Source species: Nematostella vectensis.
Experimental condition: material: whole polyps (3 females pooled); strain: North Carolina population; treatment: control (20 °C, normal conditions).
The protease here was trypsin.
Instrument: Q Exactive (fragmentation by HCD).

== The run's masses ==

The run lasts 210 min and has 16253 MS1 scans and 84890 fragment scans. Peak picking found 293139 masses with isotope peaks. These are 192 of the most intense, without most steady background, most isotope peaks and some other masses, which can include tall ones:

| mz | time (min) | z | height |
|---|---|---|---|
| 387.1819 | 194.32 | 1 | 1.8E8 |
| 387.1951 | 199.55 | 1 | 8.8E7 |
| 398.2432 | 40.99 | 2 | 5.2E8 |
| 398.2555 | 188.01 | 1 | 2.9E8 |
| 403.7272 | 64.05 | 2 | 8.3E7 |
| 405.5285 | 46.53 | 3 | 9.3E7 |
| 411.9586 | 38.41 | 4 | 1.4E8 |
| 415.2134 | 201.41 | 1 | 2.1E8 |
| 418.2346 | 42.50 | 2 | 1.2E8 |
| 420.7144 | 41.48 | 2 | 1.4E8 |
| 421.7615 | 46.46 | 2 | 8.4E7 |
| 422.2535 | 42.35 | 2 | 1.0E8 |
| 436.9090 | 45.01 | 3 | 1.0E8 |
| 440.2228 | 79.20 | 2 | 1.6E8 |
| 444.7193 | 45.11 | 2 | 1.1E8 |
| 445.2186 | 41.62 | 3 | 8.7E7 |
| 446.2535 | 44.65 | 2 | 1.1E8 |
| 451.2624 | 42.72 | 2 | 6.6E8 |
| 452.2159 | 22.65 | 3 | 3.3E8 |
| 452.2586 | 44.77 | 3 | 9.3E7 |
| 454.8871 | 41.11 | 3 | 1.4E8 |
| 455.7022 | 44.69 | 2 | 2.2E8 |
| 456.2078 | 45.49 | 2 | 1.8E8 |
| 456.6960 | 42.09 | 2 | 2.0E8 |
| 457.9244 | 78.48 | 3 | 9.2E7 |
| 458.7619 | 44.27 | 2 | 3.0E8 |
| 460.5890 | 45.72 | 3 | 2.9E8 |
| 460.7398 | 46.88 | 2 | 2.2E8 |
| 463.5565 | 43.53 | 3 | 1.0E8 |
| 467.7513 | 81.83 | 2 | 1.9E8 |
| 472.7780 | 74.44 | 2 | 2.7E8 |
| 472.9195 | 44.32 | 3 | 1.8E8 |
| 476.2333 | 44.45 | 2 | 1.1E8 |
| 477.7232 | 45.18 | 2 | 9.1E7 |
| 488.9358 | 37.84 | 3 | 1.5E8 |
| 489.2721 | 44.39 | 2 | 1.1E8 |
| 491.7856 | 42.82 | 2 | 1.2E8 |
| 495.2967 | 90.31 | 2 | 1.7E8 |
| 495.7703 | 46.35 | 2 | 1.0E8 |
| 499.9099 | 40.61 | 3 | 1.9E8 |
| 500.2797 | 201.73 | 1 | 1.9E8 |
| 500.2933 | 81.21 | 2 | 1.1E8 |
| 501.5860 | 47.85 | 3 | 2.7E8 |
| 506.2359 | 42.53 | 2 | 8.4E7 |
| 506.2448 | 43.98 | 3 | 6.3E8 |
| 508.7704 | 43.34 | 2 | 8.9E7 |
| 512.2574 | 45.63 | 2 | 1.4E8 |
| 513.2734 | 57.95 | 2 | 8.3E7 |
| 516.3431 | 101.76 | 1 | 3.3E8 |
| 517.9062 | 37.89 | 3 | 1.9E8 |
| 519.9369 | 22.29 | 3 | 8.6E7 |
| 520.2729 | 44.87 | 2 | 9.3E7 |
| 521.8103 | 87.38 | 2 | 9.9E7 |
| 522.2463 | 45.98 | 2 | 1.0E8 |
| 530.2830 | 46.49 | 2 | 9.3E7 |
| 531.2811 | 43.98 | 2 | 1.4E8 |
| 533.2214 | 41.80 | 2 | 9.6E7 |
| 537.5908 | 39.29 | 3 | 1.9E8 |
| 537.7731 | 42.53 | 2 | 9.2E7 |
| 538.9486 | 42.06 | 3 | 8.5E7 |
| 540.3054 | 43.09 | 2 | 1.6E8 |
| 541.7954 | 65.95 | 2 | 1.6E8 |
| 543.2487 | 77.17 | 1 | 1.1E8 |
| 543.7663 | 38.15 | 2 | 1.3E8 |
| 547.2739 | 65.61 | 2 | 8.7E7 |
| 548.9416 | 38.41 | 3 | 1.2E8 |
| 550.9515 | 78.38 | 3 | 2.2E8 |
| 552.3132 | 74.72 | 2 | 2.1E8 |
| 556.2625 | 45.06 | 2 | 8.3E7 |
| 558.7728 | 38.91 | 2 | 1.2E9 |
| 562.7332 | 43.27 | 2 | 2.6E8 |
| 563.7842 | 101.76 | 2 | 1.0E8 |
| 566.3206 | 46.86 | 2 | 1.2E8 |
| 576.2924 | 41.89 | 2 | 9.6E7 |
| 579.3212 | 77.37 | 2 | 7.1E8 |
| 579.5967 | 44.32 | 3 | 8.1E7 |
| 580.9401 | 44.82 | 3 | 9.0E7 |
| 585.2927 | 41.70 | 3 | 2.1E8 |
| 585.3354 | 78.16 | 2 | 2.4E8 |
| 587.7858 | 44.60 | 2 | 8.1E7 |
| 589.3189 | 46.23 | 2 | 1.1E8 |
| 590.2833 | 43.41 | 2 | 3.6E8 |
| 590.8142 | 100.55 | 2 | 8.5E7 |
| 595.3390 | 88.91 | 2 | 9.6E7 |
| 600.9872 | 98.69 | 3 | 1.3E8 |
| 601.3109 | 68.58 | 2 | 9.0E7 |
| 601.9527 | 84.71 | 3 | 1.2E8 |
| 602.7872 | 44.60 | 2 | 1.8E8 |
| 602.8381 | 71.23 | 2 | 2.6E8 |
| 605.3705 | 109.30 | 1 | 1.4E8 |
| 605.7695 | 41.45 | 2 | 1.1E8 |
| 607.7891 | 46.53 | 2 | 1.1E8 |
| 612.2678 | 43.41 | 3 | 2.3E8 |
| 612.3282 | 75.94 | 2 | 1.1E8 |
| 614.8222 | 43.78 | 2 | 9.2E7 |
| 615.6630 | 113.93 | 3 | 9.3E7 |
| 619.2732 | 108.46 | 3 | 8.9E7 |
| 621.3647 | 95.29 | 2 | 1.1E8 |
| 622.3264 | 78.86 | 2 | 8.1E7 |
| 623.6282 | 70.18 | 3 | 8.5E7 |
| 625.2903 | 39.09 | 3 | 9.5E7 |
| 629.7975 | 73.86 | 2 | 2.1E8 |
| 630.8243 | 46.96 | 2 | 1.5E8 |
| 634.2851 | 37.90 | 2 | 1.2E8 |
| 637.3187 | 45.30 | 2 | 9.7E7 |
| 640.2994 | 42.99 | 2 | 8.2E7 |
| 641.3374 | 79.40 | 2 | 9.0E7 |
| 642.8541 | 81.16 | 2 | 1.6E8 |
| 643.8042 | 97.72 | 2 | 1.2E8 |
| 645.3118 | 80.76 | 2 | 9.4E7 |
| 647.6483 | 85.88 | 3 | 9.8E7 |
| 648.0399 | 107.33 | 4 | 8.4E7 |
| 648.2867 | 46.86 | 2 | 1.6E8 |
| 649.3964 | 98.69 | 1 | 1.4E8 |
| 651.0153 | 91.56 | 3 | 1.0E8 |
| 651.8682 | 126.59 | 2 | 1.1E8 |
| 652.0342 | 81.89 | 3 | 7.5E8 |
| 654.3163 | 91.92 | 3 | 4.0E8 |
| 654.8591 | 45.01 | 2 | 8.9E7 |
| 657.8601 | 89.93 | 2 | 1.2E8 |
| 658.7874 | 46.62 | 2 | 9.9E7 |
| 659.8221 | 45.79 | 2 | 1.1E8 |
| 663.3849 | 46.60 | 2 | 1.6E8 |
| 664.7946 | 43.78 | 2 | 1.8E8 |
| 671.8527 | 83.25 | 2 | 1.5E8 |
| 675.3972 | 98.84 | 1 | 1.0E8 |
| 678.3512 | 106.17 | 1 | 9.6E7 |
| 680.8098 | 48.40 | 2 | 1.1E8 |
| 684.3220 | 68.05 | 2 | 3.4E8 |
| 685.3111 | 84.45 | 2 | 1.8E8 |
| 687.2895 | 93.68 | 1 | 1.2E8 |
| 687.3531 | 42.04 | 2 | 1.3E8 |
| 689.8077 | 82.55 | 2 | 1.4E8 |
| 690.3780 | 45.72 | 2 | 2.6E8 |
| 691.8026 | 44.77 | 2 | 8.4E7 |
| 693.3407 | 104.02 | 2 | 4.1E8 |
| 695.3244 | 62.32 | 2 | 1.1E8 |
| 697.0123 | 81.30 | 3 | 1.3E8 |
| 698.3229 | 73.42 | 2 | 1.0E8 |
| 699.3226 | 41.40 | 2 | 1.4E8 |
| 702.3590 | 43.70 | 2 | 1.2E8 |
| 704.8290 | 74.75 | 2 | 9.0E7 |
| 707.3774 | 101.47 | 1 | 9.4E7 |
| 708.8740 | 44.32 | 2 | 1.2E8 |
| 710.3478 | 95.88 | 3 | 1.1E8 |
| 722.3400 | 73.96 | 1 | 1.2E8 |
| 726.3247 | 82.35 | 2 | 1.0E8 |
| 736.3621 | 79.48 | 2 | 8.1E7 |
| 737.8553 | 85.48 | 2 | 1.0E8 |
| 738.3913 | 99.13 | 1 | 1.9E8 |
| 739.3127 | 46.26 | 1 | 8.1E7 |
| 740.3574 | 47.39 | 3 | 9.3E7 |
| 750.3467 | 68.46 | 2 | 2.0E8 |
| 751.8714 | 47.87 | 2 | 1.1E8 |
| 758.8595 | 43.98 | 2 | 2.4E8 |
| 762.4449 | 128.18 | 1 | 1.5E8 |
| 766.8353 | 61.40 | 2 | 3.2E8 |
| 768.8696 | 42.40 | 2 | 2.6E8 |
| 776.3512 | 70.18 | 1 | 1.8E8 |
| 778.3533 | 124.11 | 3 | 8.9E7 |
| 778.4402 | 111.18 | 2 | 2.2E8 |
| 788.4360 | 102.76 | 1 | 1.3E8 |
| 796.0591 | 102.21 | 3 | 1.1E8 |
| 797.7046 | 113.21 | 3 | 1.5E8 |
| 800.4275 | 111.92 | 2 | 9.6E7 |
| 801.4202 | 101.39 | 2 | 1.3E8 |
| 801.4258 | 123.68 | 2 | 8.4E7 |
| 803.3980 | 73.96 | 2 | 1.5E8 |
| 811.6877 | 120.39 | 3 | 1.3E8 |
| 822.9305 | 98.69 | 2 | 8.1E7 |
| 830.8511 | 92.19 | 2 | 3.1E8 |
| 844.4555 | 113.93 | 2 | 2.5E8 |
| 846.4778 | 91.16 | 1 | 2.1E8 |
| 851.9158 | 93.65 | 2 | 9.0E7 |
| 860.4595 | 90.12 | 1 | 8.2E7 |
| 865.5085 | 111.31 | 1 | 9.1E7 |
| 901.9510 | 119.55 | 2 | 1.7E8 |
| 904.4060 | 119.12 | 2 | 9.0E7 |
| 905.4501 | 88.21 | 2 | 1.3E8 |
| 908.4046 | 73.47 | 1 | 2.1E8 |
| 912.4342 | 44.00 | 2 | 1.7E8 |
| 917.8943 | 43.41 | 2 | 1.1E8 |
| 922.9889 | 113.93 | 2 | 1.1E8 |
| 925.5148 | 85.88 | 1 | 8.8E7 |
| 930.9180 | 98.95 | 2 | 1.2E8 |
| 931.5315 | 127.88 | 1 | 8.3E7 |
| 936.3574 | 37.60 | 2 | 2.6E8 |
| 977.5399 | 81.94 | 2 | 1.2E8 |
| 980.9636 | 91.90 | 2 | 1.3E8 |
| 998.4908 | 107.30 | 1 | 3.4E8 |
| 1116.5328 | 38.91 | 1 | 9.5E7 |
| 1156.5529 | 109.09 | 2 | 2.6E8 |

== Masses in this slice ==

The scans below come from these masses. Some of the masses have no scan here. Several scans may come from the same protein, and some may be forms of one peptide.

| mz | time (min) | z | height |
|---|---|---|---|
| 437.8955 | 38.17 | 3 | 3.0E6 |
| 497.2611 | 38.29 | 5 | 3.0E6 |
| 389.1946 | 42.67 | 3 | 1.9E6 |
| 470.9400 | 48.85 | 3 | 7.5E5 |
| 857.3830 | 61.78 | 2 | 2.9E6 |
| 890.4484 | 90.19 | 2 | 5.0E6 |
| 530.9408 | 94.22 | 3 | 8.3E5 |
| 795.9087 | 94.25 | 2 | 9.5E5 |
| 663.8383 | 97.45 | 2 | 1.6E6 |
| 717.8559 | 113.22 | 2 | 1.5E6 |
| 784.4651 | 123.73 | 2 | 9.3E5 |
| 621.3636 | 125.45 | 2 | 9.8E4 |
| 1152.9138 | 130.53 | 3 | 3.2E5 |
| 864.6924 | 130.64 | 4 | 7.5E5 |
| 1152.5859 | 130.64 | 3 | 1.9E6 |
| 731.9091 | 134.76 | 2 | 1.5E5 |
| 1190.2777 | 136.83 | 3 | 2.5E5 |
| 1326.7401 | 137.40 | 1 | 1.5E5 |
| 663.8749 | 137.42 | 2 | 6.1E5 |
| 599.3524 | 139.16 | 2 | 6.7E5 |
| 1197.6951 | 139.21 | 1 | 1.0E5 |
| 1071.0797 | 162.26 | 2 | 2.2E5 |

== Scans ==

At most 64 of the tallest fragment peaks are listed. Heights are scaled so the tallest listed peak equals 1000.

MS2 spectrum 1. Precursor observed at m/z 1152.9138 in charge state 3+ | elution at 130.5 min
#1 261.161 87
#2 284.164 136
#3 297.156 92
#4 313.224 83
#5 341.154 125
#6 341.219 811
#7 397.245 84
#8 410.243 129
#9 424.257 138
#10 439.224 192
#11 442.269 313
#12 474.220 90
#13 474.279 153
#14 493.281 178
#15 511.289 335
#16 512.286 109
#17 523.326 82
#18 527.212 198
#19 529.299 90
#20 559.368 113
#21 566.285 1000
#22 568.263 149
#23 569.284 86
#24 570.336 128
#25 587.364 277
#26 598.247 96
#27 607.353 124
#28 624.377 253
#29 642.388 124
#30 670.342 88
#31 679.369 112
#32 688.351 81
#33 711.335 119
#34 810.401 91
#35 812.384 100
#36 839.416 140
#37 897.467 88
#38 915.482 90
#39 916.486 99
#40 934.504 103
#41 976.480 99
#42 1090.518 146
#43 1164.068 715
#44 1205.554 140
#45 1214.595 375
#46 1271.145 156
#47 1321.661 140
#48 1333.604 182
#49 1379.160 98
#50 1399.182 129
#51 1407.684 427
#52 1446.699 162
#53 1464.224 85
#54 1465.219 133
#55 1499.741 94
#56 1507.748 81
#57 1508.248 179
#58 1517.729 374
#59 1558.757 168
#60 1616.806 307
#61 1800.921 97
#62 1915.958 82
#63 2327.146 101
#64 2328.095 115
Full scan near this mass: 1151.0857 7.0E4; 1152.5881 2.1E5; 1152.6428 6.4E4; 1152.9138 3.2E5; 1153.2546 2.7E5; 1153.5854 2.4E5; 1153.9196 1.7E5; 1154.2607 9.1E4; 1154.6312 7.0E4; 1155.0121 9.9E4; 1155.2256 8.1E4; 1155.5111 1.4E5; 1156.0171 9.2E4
What it could be:
  NLLTSLGDTLTPDQADAIVALQDNHGTIEYEK isolated at M+1, 99%
Source protein: EF-hand domain-containing protein (NEMVEDRAFT_v1g160631, A7RMQ1)
Ion assignments: a3 (313.224), b3 (341.219), b4-H2O (424.257), y3 (439.224), b4 (442.269), b5-H2O (511.289), PDQAD internal (527.212), b5 (529.299), y4 (568.263), PDQADA internal (598.247), b6-H2O (624.377), b6 (642.388), y7 (839.416), b9-H2O (897.467), b9 (915.482), b9 13C (916.486), y8 (976.480), y9 (1090.518), y21^2 (1164.068), y10 (1205.554), y22^2 (1214.595), y23^2 (1271.145), y24^2 (1321.661), y11 (1333.604), y25^2 (1379.160), y26-NH3^2 (1399.182), y26^2 (1407.684), y12 (1446.699), y27^2 (1464.224), y13-H2O (1499.741), y28^2 (1507.748), y28^2 13C (1508.248), y13 (1517.729), y14 (1616.806), y16 (1800.921), y17 (1915.958), y21 (2327.146)

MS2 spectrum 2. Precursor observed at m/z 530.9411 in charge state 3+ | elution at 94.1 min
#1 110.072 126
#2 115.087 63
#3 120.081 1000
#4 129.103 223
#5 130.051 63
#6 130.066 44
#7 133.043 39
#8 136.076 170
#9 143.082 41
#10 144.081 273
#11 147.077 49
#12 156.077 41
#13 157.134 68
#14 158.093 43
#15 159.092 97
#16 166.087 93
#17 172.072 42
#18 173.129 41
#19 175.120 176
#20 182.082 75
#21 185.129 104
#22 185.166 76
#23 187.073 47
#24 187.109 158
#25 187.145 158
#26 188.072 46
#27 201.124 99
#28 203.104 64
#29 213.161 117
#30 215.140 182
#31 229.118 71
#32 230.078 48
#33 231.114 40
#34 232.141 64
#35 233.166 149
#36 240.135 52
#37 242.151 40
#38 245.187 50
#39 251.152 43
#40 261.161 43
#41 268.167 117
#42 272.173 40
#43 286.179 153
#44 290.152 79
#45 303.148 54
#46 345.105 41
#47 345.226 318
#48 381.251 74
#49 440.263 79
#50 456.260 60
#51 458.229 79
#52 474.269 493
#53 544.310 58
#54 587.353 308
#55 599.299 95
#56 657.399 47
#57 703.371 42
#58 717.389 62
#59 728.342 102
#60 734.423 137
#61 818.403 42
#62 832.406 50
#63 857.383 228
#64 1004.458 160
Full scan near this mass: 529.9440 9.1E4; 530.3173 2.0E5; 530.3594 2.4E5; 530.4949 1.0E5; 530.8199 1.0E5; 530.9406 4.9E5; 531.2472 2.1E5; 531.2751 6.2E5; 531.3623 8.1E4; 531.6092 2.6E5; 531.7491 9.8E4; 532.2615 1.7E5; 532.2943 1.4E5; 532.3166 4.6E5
What it could be:
  KPQGGMEEFIEGLR, 99%
Source protein: EF-hand domain-containing protein (NEMVEDRAFT_v1g160631, A7RMQ1)
Ion assignments: immonium F (120.081), y1-NH3 (158.093), y1 (175.120), EG internal (187.073), FI-CO internal (233.166), FI internal (261.161), y3 (345.226), y4-H2O (456.260), y4 (474.269), y5 (587.353), b6 (599.299), y6-NH3 (717.389), b7 (728.342), y6 (734.423), b8 (857.383), b9 (1004.458)

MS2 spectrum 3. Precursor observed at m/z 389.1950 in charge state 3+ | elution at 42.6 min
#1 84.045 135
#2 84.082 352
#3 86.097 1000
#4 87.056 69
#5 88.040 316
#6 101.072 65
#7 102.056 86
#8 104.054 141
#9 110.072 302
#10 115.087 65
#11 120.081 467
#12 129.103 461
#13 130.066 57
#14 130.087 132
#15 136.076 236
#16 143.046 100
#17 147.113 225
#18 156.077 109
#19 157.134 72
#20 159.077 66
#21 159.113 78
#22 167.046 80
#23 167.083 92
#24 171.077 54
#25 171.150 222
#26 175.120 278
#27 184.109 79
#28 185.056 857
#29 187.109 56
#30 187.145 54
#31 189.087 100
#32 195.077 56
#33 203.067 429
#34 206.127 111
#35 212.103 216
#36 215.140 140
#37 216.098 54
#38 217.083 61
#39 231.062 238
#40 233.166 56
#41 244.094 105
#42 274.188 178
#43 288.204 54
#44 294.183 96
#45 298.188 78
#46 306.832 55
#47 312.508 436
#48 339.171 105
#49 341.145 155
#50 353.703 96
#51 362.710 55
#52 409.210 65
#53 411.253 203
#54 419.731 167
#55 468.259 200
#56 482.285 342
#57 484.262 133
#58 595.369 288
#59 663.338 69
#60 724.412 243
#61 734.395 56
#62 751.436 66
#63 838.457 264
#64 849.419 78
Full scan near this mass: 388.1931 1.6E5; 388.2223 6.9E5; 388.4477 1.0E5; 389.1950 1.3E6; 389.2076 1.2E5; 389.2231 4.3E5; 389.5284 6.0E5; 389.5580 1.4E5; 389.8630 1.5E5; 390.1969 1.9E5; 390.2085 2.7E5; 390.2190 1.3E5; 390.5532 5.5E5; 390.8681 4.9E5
What it could be:
  DDPNELAHVR, 99%
Source protein: RRM domain-containing protein (NEMVEDRAFT_v1g54798, A7SIE8)
Ion assignments: immonium E-H2O (84.045), immonium L/I (86.097), immonium N (87.056), a1 (88.040), immonium E (102.056), immonium H (110.072), y1 (175.120), PN-CO internal (184.109), a2 (203.067), y3^2 (206.127), PN internal (212.103), NE-CO internal (216.098), b2 (231.062), NE internal (244.094), y2 (274.188), y5^2 (298.188), y8^3 (312.508), PNE internal (341.145), y6-H2O^2 (353.703), y6^2 (362.710), y7^2 (419.731), y8^2 (468.259), y4 (482.285), y5 (595.369), y6 (724.412), y7 (838.457)

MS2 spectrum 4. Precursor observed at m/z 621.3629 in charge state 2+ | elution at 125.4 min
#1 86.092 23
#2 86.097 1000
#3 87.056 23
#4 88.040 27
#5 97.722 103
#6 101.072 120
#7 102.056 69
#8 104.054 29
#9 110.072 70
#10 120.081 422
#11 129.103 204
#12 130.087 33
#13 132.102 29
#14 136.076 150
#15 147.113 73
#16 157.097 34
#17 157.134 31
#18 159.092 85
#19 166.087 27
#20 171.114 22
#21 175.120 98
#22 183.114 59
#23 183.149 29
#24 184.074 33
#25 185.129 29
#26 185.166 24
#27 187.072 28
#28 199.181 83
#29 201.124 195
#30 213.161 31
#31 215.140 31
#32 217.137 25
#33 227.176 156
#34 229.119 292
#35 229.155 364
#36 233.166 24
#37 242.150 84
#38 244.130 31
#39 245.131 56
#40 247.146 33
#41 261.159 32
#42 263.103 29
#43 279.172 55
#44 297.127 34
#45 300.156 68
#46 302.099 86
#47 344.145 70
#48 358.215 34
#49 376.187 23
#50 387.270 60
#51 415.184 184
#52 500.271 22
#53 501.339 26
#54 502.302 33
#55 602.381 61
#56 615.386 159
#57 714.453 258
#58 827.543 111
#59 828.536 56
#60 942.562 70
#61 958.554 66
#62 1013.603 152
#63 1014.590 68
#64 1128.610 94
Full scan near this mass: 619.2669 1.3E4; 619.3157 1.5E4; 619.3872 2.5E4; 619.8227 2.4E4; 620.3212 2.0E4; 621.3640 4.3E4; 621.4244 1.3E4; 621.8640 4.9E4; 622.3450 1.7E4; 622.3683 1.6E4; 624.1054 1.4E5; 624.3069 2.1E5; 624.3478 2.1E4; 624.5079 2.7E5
What it could be:
  IDADIVIDVLR, 99%
Source protein: EF-hand domain-containing protein (NEMVEDRAFT_v1g160631, A7RMQ1)
Ion assignments: immonium L/I (86.097), immonium D (88.040), y1 (175.120), IV-CO internal (185.166), DA internal (187.072), a2 (201.124), IV internal (213.161), b2 (229.119), b3 (300.156), DAD internal (302.099), y3 (387.270), b4 (415.184), y4 (502.302), y5 (615.386), y6 (714.453), y7 (827.543), y8 (942.562), y9 (1013.603)

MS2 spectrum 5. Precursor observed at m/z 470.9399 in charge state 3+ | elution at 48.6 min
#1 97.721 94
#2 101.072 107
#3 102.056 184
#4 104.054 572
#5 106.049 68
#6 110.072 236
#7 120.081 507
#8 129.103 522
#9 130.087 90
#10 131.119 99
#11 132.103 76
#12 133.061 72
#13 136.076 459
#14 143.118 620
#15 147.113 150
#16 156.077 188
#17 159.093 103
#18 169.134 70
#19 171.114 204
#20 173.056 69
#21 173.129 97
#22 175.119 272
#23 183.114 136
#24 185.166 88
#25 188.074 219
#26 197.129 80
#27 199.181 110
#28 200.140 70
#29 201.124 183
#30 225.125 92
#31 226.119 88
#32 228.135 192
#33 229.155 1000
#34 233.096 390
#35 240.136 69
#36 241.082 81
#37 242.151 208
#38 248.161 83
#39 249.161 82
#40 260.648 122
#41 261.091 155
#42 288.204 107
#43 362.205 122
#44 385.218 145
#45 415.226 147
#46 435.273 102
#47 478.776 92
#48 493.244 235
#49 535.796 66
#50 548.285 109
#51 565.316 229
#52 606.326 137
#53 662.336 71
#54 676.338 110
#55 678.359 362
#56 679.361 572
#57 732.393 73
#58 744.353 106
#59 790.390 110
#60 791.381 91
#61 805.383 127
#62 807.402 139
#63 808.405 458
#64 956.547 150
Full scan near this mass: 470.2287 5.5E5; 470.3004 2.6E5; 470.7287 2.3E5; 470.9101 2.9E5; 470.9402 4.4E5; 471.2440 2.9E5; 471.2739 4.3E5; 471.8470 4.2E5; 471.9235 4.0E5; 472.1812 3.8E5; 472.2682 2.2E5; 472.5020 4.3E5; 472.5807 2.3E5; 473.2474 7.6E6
What it could be:
  AVGLNPQIDDIKK, 90%
Source protein: EF-hand domain-containing protein (NEMVEDRAFT_v1g160631, A7RMQ1)
Ion assignments: immonium Q (101.072), y1-H2O (129.103), y1-NH3 (130.087), a2 (143.118), y1 (147.113), b2 (171.114), a3 (200.140), b3 (228.135), y8^2 (478.776), y9^2 (535.796), y8 (956.547)

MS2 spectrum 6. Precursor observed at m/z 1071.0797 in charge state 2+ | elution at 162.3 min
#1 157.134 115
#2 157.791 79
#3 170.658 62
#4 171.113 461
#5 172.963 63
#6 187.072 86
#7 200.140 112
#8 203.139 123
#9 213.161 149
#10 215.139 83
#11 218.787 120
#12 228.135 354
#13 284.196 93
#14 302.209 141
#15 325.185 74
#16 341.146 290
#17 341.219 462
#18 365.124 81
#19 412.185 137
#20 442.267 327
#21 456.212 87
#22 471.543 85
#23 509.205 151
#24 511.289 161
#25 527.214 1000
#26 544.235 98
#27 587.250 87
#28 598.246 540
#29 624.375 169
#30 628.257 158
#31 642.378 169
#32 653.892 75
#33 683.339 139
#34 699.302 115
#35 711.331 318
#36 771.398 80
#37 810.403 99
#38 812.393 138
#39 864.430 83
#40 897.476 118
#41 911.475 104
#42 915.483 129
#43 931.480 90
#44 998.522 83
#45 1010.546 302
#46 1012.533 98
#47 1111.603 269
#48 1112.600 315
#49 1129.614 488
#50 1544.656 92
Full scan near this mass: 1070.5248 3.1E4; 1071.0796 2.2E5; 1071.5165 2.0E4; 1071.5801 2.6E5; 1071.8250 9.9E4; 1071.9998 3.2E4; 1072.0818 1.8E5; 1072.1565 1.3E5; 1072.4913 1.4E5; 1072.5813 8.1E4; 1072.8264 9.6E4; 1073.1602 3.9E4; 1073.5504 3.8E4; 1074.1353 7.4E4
What it could be:
  NLLTSLGDTLTPDQADAIVAL, 90%
Source protein: EF-hand domain-containing protein (NEMVEDRAFT_v1g160631, A7RMQ1)
Ion assignments: LG internal (171.113), AD internal (187.072), a2 (200.140), y2 (203.139), IV internal (213.161), LT internal (215.139), b2 (228.135), y3-H2O (284.196), y3 (302.209), PDQ internal (341.146), b3 (341.219), PDQA internal (412.185), b4 (442.267), b5-H2O (511.289), PDQAD internal (527.214), PDQADA internal (598.246), b6-H2O (624.375), b6 (642.378), b9-H2O (897.476), b9 (915.483), b10-H2O (1010.546), y10 (1012.533), b11-H2O (1111.603), b11-H2O 13C (1112.600), b11 (1129.614)

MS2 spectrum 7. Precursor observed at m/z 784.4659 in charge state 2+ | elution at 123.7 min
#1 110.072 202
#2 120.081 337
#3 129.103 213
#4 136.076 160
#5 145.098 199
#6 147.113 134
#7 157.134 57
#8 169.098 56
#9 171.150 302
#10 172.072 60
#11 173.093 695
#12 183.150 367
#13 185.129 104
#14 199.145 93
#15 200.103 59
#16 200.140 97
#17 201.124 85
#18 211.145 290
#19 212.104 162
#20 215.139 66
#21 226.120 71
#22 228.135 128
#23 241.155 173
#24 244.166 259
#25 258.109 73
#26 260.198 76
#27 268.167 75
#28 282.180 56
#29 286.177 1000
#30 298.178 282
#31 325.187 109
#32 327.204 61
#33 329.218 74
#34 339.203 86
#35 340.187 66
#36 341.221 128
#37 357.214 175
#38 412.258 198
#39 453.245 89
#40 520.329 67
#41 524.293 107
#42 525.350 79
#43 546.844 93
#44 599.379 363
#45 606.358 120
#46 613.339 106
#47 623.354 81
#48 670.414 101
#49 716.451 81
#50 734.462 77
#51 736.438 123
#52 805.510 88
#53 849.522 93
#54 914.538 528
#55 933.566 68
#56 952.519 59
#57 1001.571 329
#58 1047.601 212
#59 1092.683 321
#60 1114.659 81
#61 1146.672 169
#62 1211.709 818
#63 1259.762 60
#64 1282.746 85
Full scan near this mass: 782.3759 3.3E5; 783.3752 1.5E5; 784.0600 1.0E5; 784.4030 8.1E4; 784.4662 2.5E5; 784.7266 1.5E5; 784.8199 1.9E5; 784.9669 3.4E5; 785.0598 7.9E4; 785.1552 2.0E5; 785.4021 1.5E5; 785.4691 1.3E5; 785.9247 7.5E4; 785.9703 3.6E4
What it could be:
  TALAPLSPFAPLEIK, 99%
Source protein: RRM domain-containing protein (NEMVEDRAFT_v1g54798, A7SIE8)
Ion assignments: immonium F (120.081), y1-H2O (129.103), a2 (145.098), y1 (147.113), AL-CO internal (157.134), AP internal (169.098), b2 (173.093), PL-CO internal (183.150), AL internal (185.129), LS internal (201.124), PL internal (211.145), y2 (260.198), b3-H2O (268.167), LAP internal (282.180), b3 (286.177), PLS internal (298.178), a4 (329.218), b4-H2O (339.203), PLE internal (340.187), b4 (357.214), y5 (599.379), y11^2 (606.358), PLSPFA internal (613.339), y6 (670.414), y8 (914.538), y9 (1001.571), y10 (1114.659), y11 (1211.709), y12 (1282.746)
Probable second peptide in the scan: LLHGVTIAQGGVLPNIQAVLLPK/3 at m/z 784.49, with y2 (244.166), b5 (520.329), b7 (734.462), b11 (1047.601), y10 (1092.683), b12 (1146.672)

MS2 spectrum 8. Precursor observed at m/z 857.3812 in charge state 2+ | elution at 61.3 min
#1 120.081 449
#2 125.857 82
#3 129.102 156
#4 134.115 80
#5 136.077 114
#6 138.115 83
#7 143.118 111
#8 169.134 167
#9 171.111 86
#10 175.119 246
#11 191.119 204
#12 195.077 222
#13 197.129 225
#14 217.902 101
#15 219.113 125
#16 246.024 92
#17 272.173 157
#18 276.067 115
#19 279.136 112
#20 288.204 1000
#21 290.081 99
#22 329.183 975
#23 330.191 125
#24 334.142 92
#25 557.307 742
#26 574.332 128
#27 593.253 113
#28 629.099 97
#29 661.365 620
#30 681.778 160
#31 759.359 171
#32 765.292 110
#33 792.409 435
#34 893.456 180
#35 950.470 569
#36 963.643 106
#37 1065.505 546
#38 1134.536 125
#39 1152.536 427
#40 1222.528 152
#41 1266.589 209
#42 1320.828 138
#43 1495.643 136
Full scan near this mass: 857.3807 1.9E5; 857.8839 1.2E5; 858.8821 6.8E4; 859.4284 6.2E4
What it could be:
  AFDNNSDGTMSSAQLR, 99%
Source protein: EF-hand domain-containing protein (NEMVEDRAFT_v1g160631, A7RMQ1)
Ion assignments: immonium F (120.081), y1 (175.119), a2 (191.119), b2 (219.113), y2 (288.204), b3 (334.142), y5-NH3 (557.307), y5 (574.332), y6 (661.365), y7 (792.409), y8 (893.456), y9 (950.470), y10 (1065.505), y11-H2O (1134.536), y11 (1152.536), y12 (1266.589), y14 (1495.643)

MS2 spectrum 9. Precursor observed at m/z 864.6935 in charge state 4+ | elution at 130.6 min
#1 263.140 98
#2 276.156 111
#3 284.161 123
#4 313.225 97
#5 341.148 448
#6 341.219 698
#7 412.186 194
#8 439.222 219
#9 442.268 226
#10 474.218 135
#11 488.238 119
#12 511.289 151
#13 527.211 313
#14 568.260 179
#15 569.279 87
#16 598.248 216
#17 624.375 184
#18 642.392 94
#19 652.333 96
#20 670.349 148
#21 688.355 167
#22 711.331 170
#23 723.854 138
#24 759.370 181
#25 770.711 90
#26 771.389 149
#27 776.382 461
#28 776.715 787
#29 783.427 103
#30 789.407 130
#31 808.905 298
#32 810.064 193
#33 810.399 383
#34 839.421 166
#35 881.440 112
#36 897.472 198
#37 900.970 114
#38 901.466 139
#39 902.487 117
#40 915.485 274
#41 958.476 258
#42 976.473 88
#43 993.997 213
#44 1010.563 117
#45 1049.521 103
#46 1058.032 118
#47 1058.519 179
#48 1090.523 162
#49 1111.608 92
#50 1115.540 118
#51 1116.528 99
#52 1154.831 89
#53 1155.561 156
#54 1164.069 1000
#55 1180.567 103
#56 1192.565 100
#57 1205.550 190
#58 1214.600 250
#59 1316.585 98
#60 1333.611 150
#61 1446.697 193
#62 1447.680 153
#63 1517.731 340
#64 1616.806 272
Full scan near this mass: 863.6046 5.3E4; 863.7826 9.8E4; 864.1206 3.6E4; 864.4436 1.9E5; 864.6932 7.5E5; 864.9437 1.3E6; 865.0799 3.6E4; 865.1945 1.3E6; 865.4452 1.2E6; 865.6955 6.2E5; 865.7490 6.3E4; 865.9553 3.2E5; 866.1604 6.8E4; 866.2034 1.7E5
Against scan 6, this peptide measures about 1314.60 Da heavier. Shared peaks include that scan's b3, b4, b6 and b9. Moved by the same mass: scan 6's y2 to 1517.731 (y13 here), y3 to 1616.806 (y14 here).
What it could be:
  NLLTSLGDTLTPDQADAIVALQDNHGTIEYEK, 99%
Source protein: EF-hand domain-containing protein (NEMVEDRAFT_v1g160631, A7RMQ1)
Ion assignments: y2 (276.156), a3 (313.225), PDQ internal (341.148), b3 (341.219), PDQA internal (412.186), y3 (439.222), b4 (442.268), b5-H2O (511.289), PDQAD internal (527.211), y4 (568.260), PDQADA internal (598.248), b6-H2O (624.375), b6 (642.392), y12^2 (723.854), y13^2 (759.370), y21^3 (776.382), y21^3 13C (776.715), y14^2 (808.905), y22^3 (810.064), y22^3 13C (810.399), y7 (839.421), y24^3 (881.440), b9-H2O (897.472), y16^2 (900.970), y16^2 13C (901.466), b9 (915.485), y17^2 (958.476), y8 (976.473), y18^2 (993.997), b10-H2O (1010.563), y19-NH3^2 (1049.521), y19^2 (1058.032), y9 (1090.523), b11-H2O (1111.608), y20^2 (1115.540), y21-NH3^2 (1155.561), y21^2 (1164.069), y10 (1205.550), y22^2 (1214.600), y11-NH3 (1316.585), y11 (1333.611), y12 (1446.697), y13 (1517.731), y14 (1616.806)

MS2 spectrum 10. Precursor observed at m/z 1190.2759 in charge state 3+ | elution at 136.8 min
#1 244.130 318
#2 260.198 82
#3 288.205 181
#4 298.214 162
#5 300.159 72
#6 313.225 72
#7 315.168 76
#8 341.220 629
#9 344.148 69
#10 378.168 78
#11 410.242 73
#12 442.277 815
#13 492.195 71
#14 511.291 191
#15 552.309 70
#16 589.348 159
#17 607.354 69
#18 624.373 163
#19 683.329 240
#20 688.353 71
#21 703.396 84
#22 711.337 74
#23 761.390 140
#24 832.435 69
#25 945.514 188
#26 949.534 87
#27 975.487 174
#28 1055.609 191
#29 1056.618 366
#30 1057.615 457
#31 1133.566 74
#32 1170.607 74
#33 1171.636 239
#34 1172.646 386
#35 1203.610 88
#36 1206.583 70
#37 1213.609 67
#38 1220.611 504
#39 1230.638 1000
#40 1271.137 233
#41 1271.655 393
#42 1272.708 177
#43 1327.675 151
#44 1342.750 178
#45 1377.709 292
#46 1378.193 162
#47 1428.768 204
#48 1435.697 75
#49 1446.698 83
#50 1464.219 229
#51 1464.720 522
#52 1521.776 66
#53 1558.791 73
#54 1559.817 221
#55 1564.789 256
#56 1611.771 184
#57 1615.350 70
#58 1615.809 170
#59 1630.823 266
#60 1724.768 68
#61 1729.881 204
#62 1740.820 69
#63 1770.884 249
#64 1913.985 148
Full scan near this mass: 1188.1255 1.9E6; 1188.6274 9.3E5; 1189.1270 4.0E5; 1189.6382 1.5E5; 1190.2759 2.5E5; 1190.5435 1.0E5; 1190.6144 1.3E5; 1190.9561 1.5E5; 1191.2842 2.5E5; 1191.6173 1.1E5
Against scan 9, the neutral mass is about 113.06 Da heavier. Shared peaks include scan 9's b3 and b4. Moved by the same mass, divided by the ion's charge: scan 9's y9 to 1203.610 (y10 here), y11 to 1446.698 (y12 here), y13 to 1630.823 (y14 here), y14 to 1729.881 (y15 here), y21^2 to 1220.611 (y22^2 here).
What it could be:
  NLLTSLGDTLTPDQADAIVALQDNHGTIEYEKL, 90%
Source protein: EF-hand domain-containing protein (NEMVEDRAFT_v1g160631, A7RMQ1)
Ion assignments: y2 (260.198), DAI internal (300.159), a3 (313.225), b3 (341.220), b4 (442.277), b5-H2O (511.291), y4 (552.309), b6-H2O (624.373), y10 (1203.610), y22^2 (1220.611), y23^2 (1271.137), y24^2 (1327.675), y25^2 (1378.193), y26^2 (1435.697), y12 (1446.698), y27^2 (1464.219), y27^2 13C (1464.720), y14 (1630.823), y15 (1729.881), y17 (1913.985)

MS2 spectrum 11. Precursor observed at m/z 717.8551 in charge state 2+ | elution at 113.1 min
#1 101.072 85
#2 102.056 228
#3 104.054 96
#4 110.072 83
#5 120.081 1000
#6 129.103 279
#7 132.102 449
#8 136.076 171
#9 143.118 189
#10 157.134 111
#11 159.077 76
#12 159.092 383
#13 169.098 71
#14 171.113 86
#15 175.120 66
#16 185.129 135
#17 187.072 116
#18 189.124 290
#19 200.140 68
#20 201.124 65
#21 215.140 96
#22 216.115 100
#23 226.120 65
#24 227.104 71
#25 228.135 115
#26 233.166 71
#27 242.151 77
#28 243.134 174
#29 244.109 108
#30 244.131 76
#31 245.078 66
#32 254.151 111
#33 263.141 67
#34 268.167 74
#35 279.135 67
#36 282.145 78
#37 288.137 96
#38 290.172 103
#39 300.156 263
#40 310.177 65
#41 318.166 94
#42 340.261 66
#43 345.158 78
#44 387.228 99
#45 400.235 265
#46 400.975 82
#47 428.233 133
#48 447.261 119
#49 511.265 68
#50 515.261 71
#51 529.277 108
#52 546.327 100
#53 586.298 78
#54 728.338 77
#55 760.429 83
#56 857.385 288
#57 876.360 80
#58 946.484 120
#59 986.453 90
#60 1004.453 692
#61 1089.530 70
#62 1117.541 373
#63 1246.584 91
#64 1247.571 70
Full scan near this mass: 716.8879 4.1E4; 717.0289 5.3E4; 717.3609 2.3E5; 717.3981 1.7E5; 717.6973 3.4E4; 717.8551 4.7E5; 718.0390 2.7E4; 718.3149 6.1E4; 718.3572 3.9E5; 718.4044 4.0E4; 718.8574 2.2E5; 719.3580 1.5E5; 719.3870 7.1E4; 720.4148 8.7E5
Against scan 2, this peptide measures about 156.11 Da lighter. Recurring here: that scan's b7, b8 and b9. Shifted by that mass: scan 2's y3 to 189.124 (y2 here), y4 to 318.166 (y3 here).
What it could be:
  KPQGGMEEFIEGL, 99%
Source protein: EF-hand domain-containing protein (NEMVEDRAFT_v1g160631, A7RMQ1)
Ion assignments: immonium Q (101.072), immonium E (102.056), immonium M (104.054), immonium F (120.081), y1 (132.102), EG-CO internal (159.077), y2-H2O (171.113), EG internal (187.072), y2 (189.124), IE-CO internal (215.140), PQ internal (226.120), IE internal (243.134), b6^2 (300.156), y3 (318.166), b7 (728.338), b8 (857.385), b9-H2O (986.453), b9 (1004.453), b10 (1117.541), b11 (1246.584)

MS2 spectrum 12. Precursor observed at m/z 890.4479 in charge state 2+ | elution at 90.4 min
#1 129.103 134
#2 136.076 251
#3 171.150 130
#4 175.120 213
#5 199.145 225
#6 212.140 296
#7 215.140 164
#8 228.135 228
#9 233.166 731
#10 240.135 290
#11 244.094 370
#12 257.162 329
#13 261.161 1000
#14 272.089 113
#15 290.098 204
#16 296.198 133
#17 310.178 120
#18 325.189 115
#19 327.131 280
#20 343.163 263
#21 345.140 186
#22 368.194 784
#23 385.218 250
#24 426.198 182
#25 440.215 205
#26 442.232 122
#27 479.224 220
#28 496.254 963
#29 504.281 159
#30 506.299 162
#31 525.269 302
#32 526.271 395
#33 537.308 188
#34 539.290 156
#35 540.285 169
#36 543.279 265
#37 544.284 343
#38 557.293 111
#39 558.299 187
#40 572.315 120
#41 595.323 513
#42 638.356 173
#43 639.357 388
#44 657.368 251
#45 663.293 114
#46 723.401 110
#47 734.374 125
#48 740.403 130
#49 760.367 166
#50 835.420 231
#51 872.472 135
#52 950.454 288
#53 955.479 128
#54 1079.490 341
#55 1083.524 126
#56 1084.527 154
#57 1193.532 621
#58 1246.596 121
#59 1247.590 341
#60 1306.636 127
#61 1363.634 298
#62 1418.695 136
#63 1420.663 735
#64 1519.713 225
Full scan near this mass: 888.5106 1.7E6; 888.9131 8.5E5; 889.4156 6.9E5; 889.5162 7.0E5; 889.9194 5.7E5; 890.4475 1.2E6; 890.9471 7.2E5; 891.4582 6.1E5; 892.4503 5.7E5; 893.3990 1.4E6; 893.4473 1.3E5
What it could be:
  LFVGGLNEDTTEETVR, 99%
Source protein: RRM domain-containing protein (NEMVEDRAFT_v1g54798, A7SIE8)
Ion assignments: y1 (175.120), GGL internal (228.135), a2 (233.166), y2-NH3 (257.162), b2 (261.161), y4 (504.281), y6 (734.374), y14^2 (760.367), y7 (835.420), y8 (950.454), y9 (1079.490), y10 (1193.532), y11 (1306.636), y12 (1363.634), y13 (1420.663), y14 (1519.713)

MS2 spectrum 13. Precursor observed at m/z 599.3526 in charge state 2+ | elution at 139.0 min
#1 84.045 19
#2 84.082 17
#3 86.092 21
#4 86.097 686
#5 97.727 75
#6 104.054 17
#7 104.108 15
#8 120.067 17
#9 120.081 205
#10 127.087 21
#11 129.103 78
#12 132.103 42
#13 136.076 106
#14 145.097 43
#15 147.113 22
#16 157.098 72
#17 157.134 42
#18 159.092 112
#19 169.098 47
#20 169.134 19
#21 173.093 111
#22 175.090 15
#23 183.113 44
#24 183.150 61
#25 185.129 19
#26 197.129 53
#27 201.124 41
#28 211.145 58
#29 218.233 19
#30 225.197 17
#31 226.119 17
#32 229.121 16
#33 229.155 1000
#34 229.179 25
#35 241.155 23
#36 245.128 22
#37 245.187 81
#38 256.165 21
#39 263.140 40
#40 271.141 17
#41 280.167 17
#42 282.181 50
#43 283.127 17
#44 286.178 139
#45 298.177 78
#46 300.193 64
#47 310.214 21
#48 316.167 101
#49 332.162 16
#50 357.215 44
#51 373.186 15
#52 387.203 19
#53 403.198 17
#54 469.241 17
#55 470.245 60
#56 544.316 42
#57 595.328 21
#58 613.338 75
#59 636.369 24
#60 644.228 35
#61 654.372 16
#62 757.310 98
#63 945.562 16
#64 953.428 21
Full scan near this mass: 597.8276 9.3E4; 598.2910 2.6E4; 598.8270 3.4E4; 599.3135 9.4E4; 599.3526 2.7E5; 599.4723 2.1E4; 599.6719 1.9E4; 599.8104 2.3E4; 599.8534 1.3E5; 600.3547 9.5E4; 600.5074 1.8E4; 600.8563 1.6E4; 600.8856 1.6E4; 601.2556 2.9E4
Compared with scan 7, the neutral mass is about 370.23 Da lighter. The peaks in common include scan 7's b2, b3 and b4. Shifted by that mass: that scan's y5 to 229.155 (y2 here), y6 to 300.193 (y3 here), y8 to 544.316 (y5 here).
What it could be:
  TALAPLSPFAPL, 99%
Source protein: RRM domain-containing protein (NEMVEDRAFT_v1g54798, A7SIE8)
Ion assignments: immonium L/I (86.097), immonium F (120.081), y1 (132.103), a2 (145.097), AL-CO internal (157.134), AP internal (169.098), b2 (173.093), LS-H2O internal (183.113), AL internal (185.129), LS internal (201.124), y2-H2O (211.145), y2 (229.155), PF internal (245.128), ALA internal (256.165), PLS-H2O internal (280.167), y3-H2O (282.181), b3 (286.178), PLS internal (298.177), y3 (300.193), PFA internal (316.167), SPF internal (332.162), b4 (357.215), SPFA internal (403.198), y5 (544.316), y6-H2O (613.338), b7-H2O (636.369)

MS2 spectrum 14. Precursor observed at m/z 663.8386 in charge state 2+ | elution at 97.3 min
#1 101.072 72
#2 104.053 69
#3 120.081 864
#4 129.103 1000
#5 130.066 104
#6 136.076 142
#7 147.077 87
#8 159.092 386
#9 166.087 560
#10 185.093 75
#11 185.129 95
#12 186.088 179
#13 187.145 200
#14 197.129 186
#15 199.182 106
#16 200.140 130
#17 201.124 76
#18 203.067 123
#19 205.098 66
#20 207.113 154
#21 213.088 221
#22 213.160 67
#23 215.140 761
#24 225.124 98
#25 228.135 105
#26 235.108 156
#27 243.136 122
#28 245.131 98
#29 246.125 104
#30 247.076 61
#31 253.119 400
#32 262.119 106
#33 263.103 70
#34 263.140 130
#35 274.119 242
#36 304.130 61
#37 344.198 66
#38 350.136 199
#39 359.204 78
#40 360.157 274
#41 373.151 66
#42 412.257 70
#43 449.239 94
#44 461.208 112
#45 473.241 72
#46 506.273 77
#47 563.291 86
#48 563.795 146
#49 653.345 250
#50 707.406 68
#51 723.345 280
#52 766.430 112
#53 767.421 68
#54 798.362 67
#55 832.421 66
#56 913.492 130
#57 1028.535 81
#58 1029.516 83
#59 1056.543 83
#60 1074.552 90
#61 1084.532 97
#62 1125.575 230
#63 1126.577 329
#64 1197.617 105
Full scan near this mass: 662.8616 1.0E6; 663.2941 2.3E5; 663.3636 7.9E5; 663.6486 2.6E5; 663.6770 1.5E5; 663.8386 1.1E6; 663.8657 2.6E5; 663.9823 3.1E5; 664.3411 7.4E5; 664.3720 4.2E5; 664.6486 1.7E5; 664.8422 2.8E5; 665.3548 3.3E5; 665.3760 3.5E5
What it could be:
  ELGTKPVSFDSF, 80%
Source protein: EF-hand domain-containing protein (NEMVEDRAFT_v1g160631, A7RMQ1), if the peptide is right
Ion assignments: immonium F (120.081), y1 (166.087), a2 (215.140), b2-H2O (225.124), y2-H2O (235.108), b2 (243.136), y2 (253.119), y3-H2O (350.136), KPVS internal (412.257), b7-H2O (707.406), y7 (798.362), b10-H2O (1056.543), b10 (1074.552), y10 (1084.532), y11 (1197.617)

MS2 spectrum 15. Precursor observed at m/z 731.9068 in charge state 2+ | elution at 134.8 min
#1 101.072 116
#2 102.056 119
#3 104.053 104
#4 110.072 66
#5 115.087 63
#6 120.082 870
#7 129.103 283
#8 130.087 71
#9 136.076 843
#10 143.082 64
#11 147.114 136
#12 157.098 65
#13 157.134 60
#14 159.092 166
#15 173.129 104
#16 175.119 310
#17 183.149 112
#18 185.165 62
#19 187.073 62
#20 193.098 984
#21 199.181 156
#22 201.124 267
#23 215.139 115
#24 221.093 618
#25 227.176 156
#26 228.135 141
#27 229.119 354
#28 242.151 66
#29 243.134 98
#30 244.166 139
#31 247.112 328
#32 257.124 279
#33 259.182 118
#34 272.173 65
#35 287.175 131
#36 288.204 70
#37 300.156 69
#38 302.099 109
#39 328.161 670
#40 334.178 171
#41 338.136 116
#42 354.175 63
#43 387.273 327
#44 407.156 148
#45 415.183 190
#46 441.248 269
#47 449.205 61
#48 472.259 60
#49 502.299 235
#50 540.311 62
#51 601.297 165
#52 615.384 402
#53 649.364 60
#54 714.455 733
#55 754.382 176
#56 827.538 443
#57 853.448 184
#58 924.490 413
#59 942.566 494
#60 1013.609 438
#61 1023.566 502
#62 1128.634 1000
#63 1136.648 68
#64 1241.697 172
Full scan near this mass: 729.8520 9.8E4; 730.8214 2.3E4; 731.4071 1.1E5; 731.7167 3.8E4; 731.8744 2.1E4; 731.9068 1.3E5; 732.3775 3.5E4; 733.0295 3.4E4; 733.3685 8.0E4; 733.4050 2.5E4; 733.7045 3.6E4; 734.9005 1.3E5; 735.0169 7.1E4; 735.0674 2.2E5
What it could be:
  GYIDADIVIDVLR isolated at M+1, 99%
Source protein: EF-hand domain-containing protein (NEMVEDRAFT_v1g160631, A7RMQ1)
Ion assignments: immonium Y (136.076), y1 (175.119), DA internal (187.073), a2 (193.098), ID-CO internal (201.124), b2 (221.093), ID internal (229.119), y2 (288.204), IDA internal (300.156), DAD internal (302.099), b3 (334.178), y3 (387.273), IDAD internal (415.183), b4 (449.205), y4 (502.299), y5 (615.384), y6 (714.455), y7 (827.538), y8 (942.566), y9 (1013.609), y10 (1128.634)

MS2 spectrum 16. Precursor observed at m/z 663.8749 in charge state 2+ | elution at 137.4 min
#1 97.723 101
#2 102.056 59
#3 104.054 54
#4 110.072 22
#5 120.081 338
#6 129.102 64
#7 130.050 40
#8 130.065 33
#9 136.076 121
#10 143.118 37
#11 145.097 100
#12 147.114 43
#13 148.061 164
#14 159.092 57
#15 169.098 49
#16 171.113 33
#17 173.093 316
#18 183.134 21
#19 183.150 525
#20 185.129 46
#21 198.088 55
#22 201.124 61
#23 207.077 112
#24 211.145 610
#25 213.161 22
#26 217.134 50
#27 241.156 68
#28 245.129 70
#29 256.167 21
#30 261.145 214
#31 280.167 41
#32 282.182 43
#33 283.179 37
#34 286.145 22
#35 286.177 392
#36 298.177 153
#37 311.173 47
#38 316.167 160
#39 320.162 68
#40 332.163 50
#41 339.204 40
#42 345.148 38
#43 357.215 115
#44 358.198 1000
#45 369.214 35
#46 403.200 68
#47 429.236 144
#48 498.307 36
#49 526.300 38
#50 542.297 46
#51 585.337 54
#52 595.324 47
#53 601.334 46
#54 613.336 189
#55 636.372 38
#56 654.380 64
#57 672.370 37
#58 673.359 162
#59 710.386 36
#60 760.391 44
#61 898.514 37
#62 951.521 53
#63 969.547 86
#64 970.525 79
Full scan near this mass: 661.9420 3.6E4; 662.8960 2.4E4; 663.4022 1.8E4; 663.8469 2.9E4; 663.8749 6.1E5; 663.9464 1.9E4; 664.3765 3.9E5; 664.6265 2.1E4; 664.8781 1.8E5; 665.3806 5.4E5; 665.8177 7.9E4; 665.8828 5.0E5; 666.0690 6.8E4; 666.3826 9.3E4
Relative to scan 13, the neutral mass is about 129.04 Da heavier. Recurring here: scan 13's b2, b3 and b4. Shifted by that mass: that scan's y1 to 261.145 (y2 here), y2 to 358.198 (y3 here), y3 to 429.236 (y4 here), y5 to 673.359 (y6 here).
What it could be:
  TALAPLSPFAPLE, 99%
Source protein: RRM domain-containing protein (NEMVEDRAFT_v1g54798, A7SIE8)
Ion assignments: immonium E (102.056), immonium F (120.081), y1-H2O (130.050), a2 (145.097), y1 (148.061), AP internal (169.098), b2 (173.093), PL-CO internal (183.150), AL internal (185.129), LS internal (201.124), PL internal (211.145), PF-CO internal (217.134), PF internal (245.129), ALA internal (256.167), y2 (261.145), PLS-H2O internal (280.167), LAP internal (282.182), b3 (286.177), PLS internal (298.177), PFA internal (316.167), SPF internal (332.163), b4-H2O (339.204), b4 (357.215), y3 (358.198), APLS internal (369.214), SPFA internal (403.200), y4 (429.236), PLSPF internal (542.297), PLSPFA internal (613.336), b7-H2O (636.372), b7 (654.380), y6 (673.359), y7 (760.391), b9 (898.514), b10 (969.547), y9 (970.525)

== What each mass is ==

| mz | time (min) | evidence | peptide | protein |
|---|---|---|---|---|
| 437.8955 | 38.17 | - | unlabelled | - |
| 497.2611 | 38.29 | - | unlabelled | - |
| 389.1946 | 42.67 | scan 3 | DDPNELAHVR | RRM domain-containing protein (A7SIE8) |
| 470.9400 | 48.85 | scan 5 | AVGLNPQIDDIKK | EF-hand domain-containing protein (A7RMQ1) |
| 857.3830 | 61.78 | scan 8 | AFDNNSDGTMSSAQLR | EF-hand domain-containing protein (A7RMQ1) |
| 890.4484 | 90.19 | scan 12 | LFVGGLNEDTTEETVR | RRM domain-containing protein (A7SIE8) |
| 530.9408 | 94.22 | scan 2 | KPQGGMEEFIEGLR | EF-hand domain-containing protein (A7RMQ1) |
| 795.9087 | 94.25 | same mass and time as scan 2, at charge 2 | KPQGGMEEFIEGLR | EF-hand domain-containing protein (A7RMQ1) |
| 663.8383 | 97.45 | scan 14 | ELGTKPVSFDSF (uncertain) | EF-hand domain-containing protein (A7RMQ1), if the peptide is right |
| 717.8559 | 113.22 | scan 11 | KPQGGMEEFIEGL | EF-hand domain-containing protein (A7RMQ1) |
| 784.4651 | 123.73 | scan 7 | TALAPLSPFAPLEIK | RRM domain-containing protein (A7SIE8) |
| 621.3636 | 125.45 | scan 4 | IDADIVIDVLR | EF-hand domain-containing protein (A7RMQ1) |
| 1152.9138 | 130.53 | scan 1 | NLLTSLGDTLTPDQADAIVALQDNHGTIEYEK isolated at M+1 | EF-hand domain-containing protein (A7RMQ1) |
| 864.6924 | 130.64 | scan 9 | NLLTSLGDTLTPDQADAIVALQDNHGTIEYEK | EF-hand domain-containing protein (A7RMQ1) |
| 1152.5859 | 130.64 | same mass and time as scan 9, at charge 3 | NLLTSLGDTLTPDQADAIVALQDNHGTIEYEK | EF-hand domain-containing protein (A7RMQ1) |
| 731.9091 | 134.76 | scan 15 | GYIDADIVIDVLR isolated at M+1 | EF-hand domain-containing protein (A7RMQ1) |
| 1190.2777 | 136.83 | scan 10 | NLLTSLGDTLTPDQADAIVALQDNHGTIEYEKL | EF-hand domain-containing protein (A7RMQ1) |
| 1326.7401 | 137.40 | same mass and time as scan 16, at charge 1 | TALAPLSPFAPLE | RRM domain-containing protein (A7SIE8) |
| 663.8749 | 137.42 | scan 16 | TALAPLSPFAPLE | RRM domain-containing protein (A7SIE8) |
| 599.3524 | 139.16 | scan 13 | TALAPLSPFAPL | RRM domain-containing protein (A7SIE8) |
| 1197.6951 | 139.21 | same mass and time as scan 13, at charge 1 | TALAPLSPFAPL | RRM domain-containing protein (A7SIE8) |
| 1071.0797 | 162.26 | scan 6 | NLLTSLGDTLTPDQADAIVAL | EF-hand domain-containing protein (A7RMQ1) |

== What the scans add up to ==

- Scans 1, 2, 4, 5, 6, 8, 9, 10, 11 and 15: 9 peptides of EF-hand domain-containing protein (NEMVEDRAFT_v1g160631, A7RMQ1). These scans cover residues 25-50 and 75-137 of its 144 residues. Scan 14 may belong here too.
- Scans 3, 7, 12, 13 and 16: 5 peptides of RRM domain-containing protein (NEMVEDRAFT_v1g54798, A7SIE8). These scans cover residues 13-28, 96-105 and 125-139 of its 184 residues.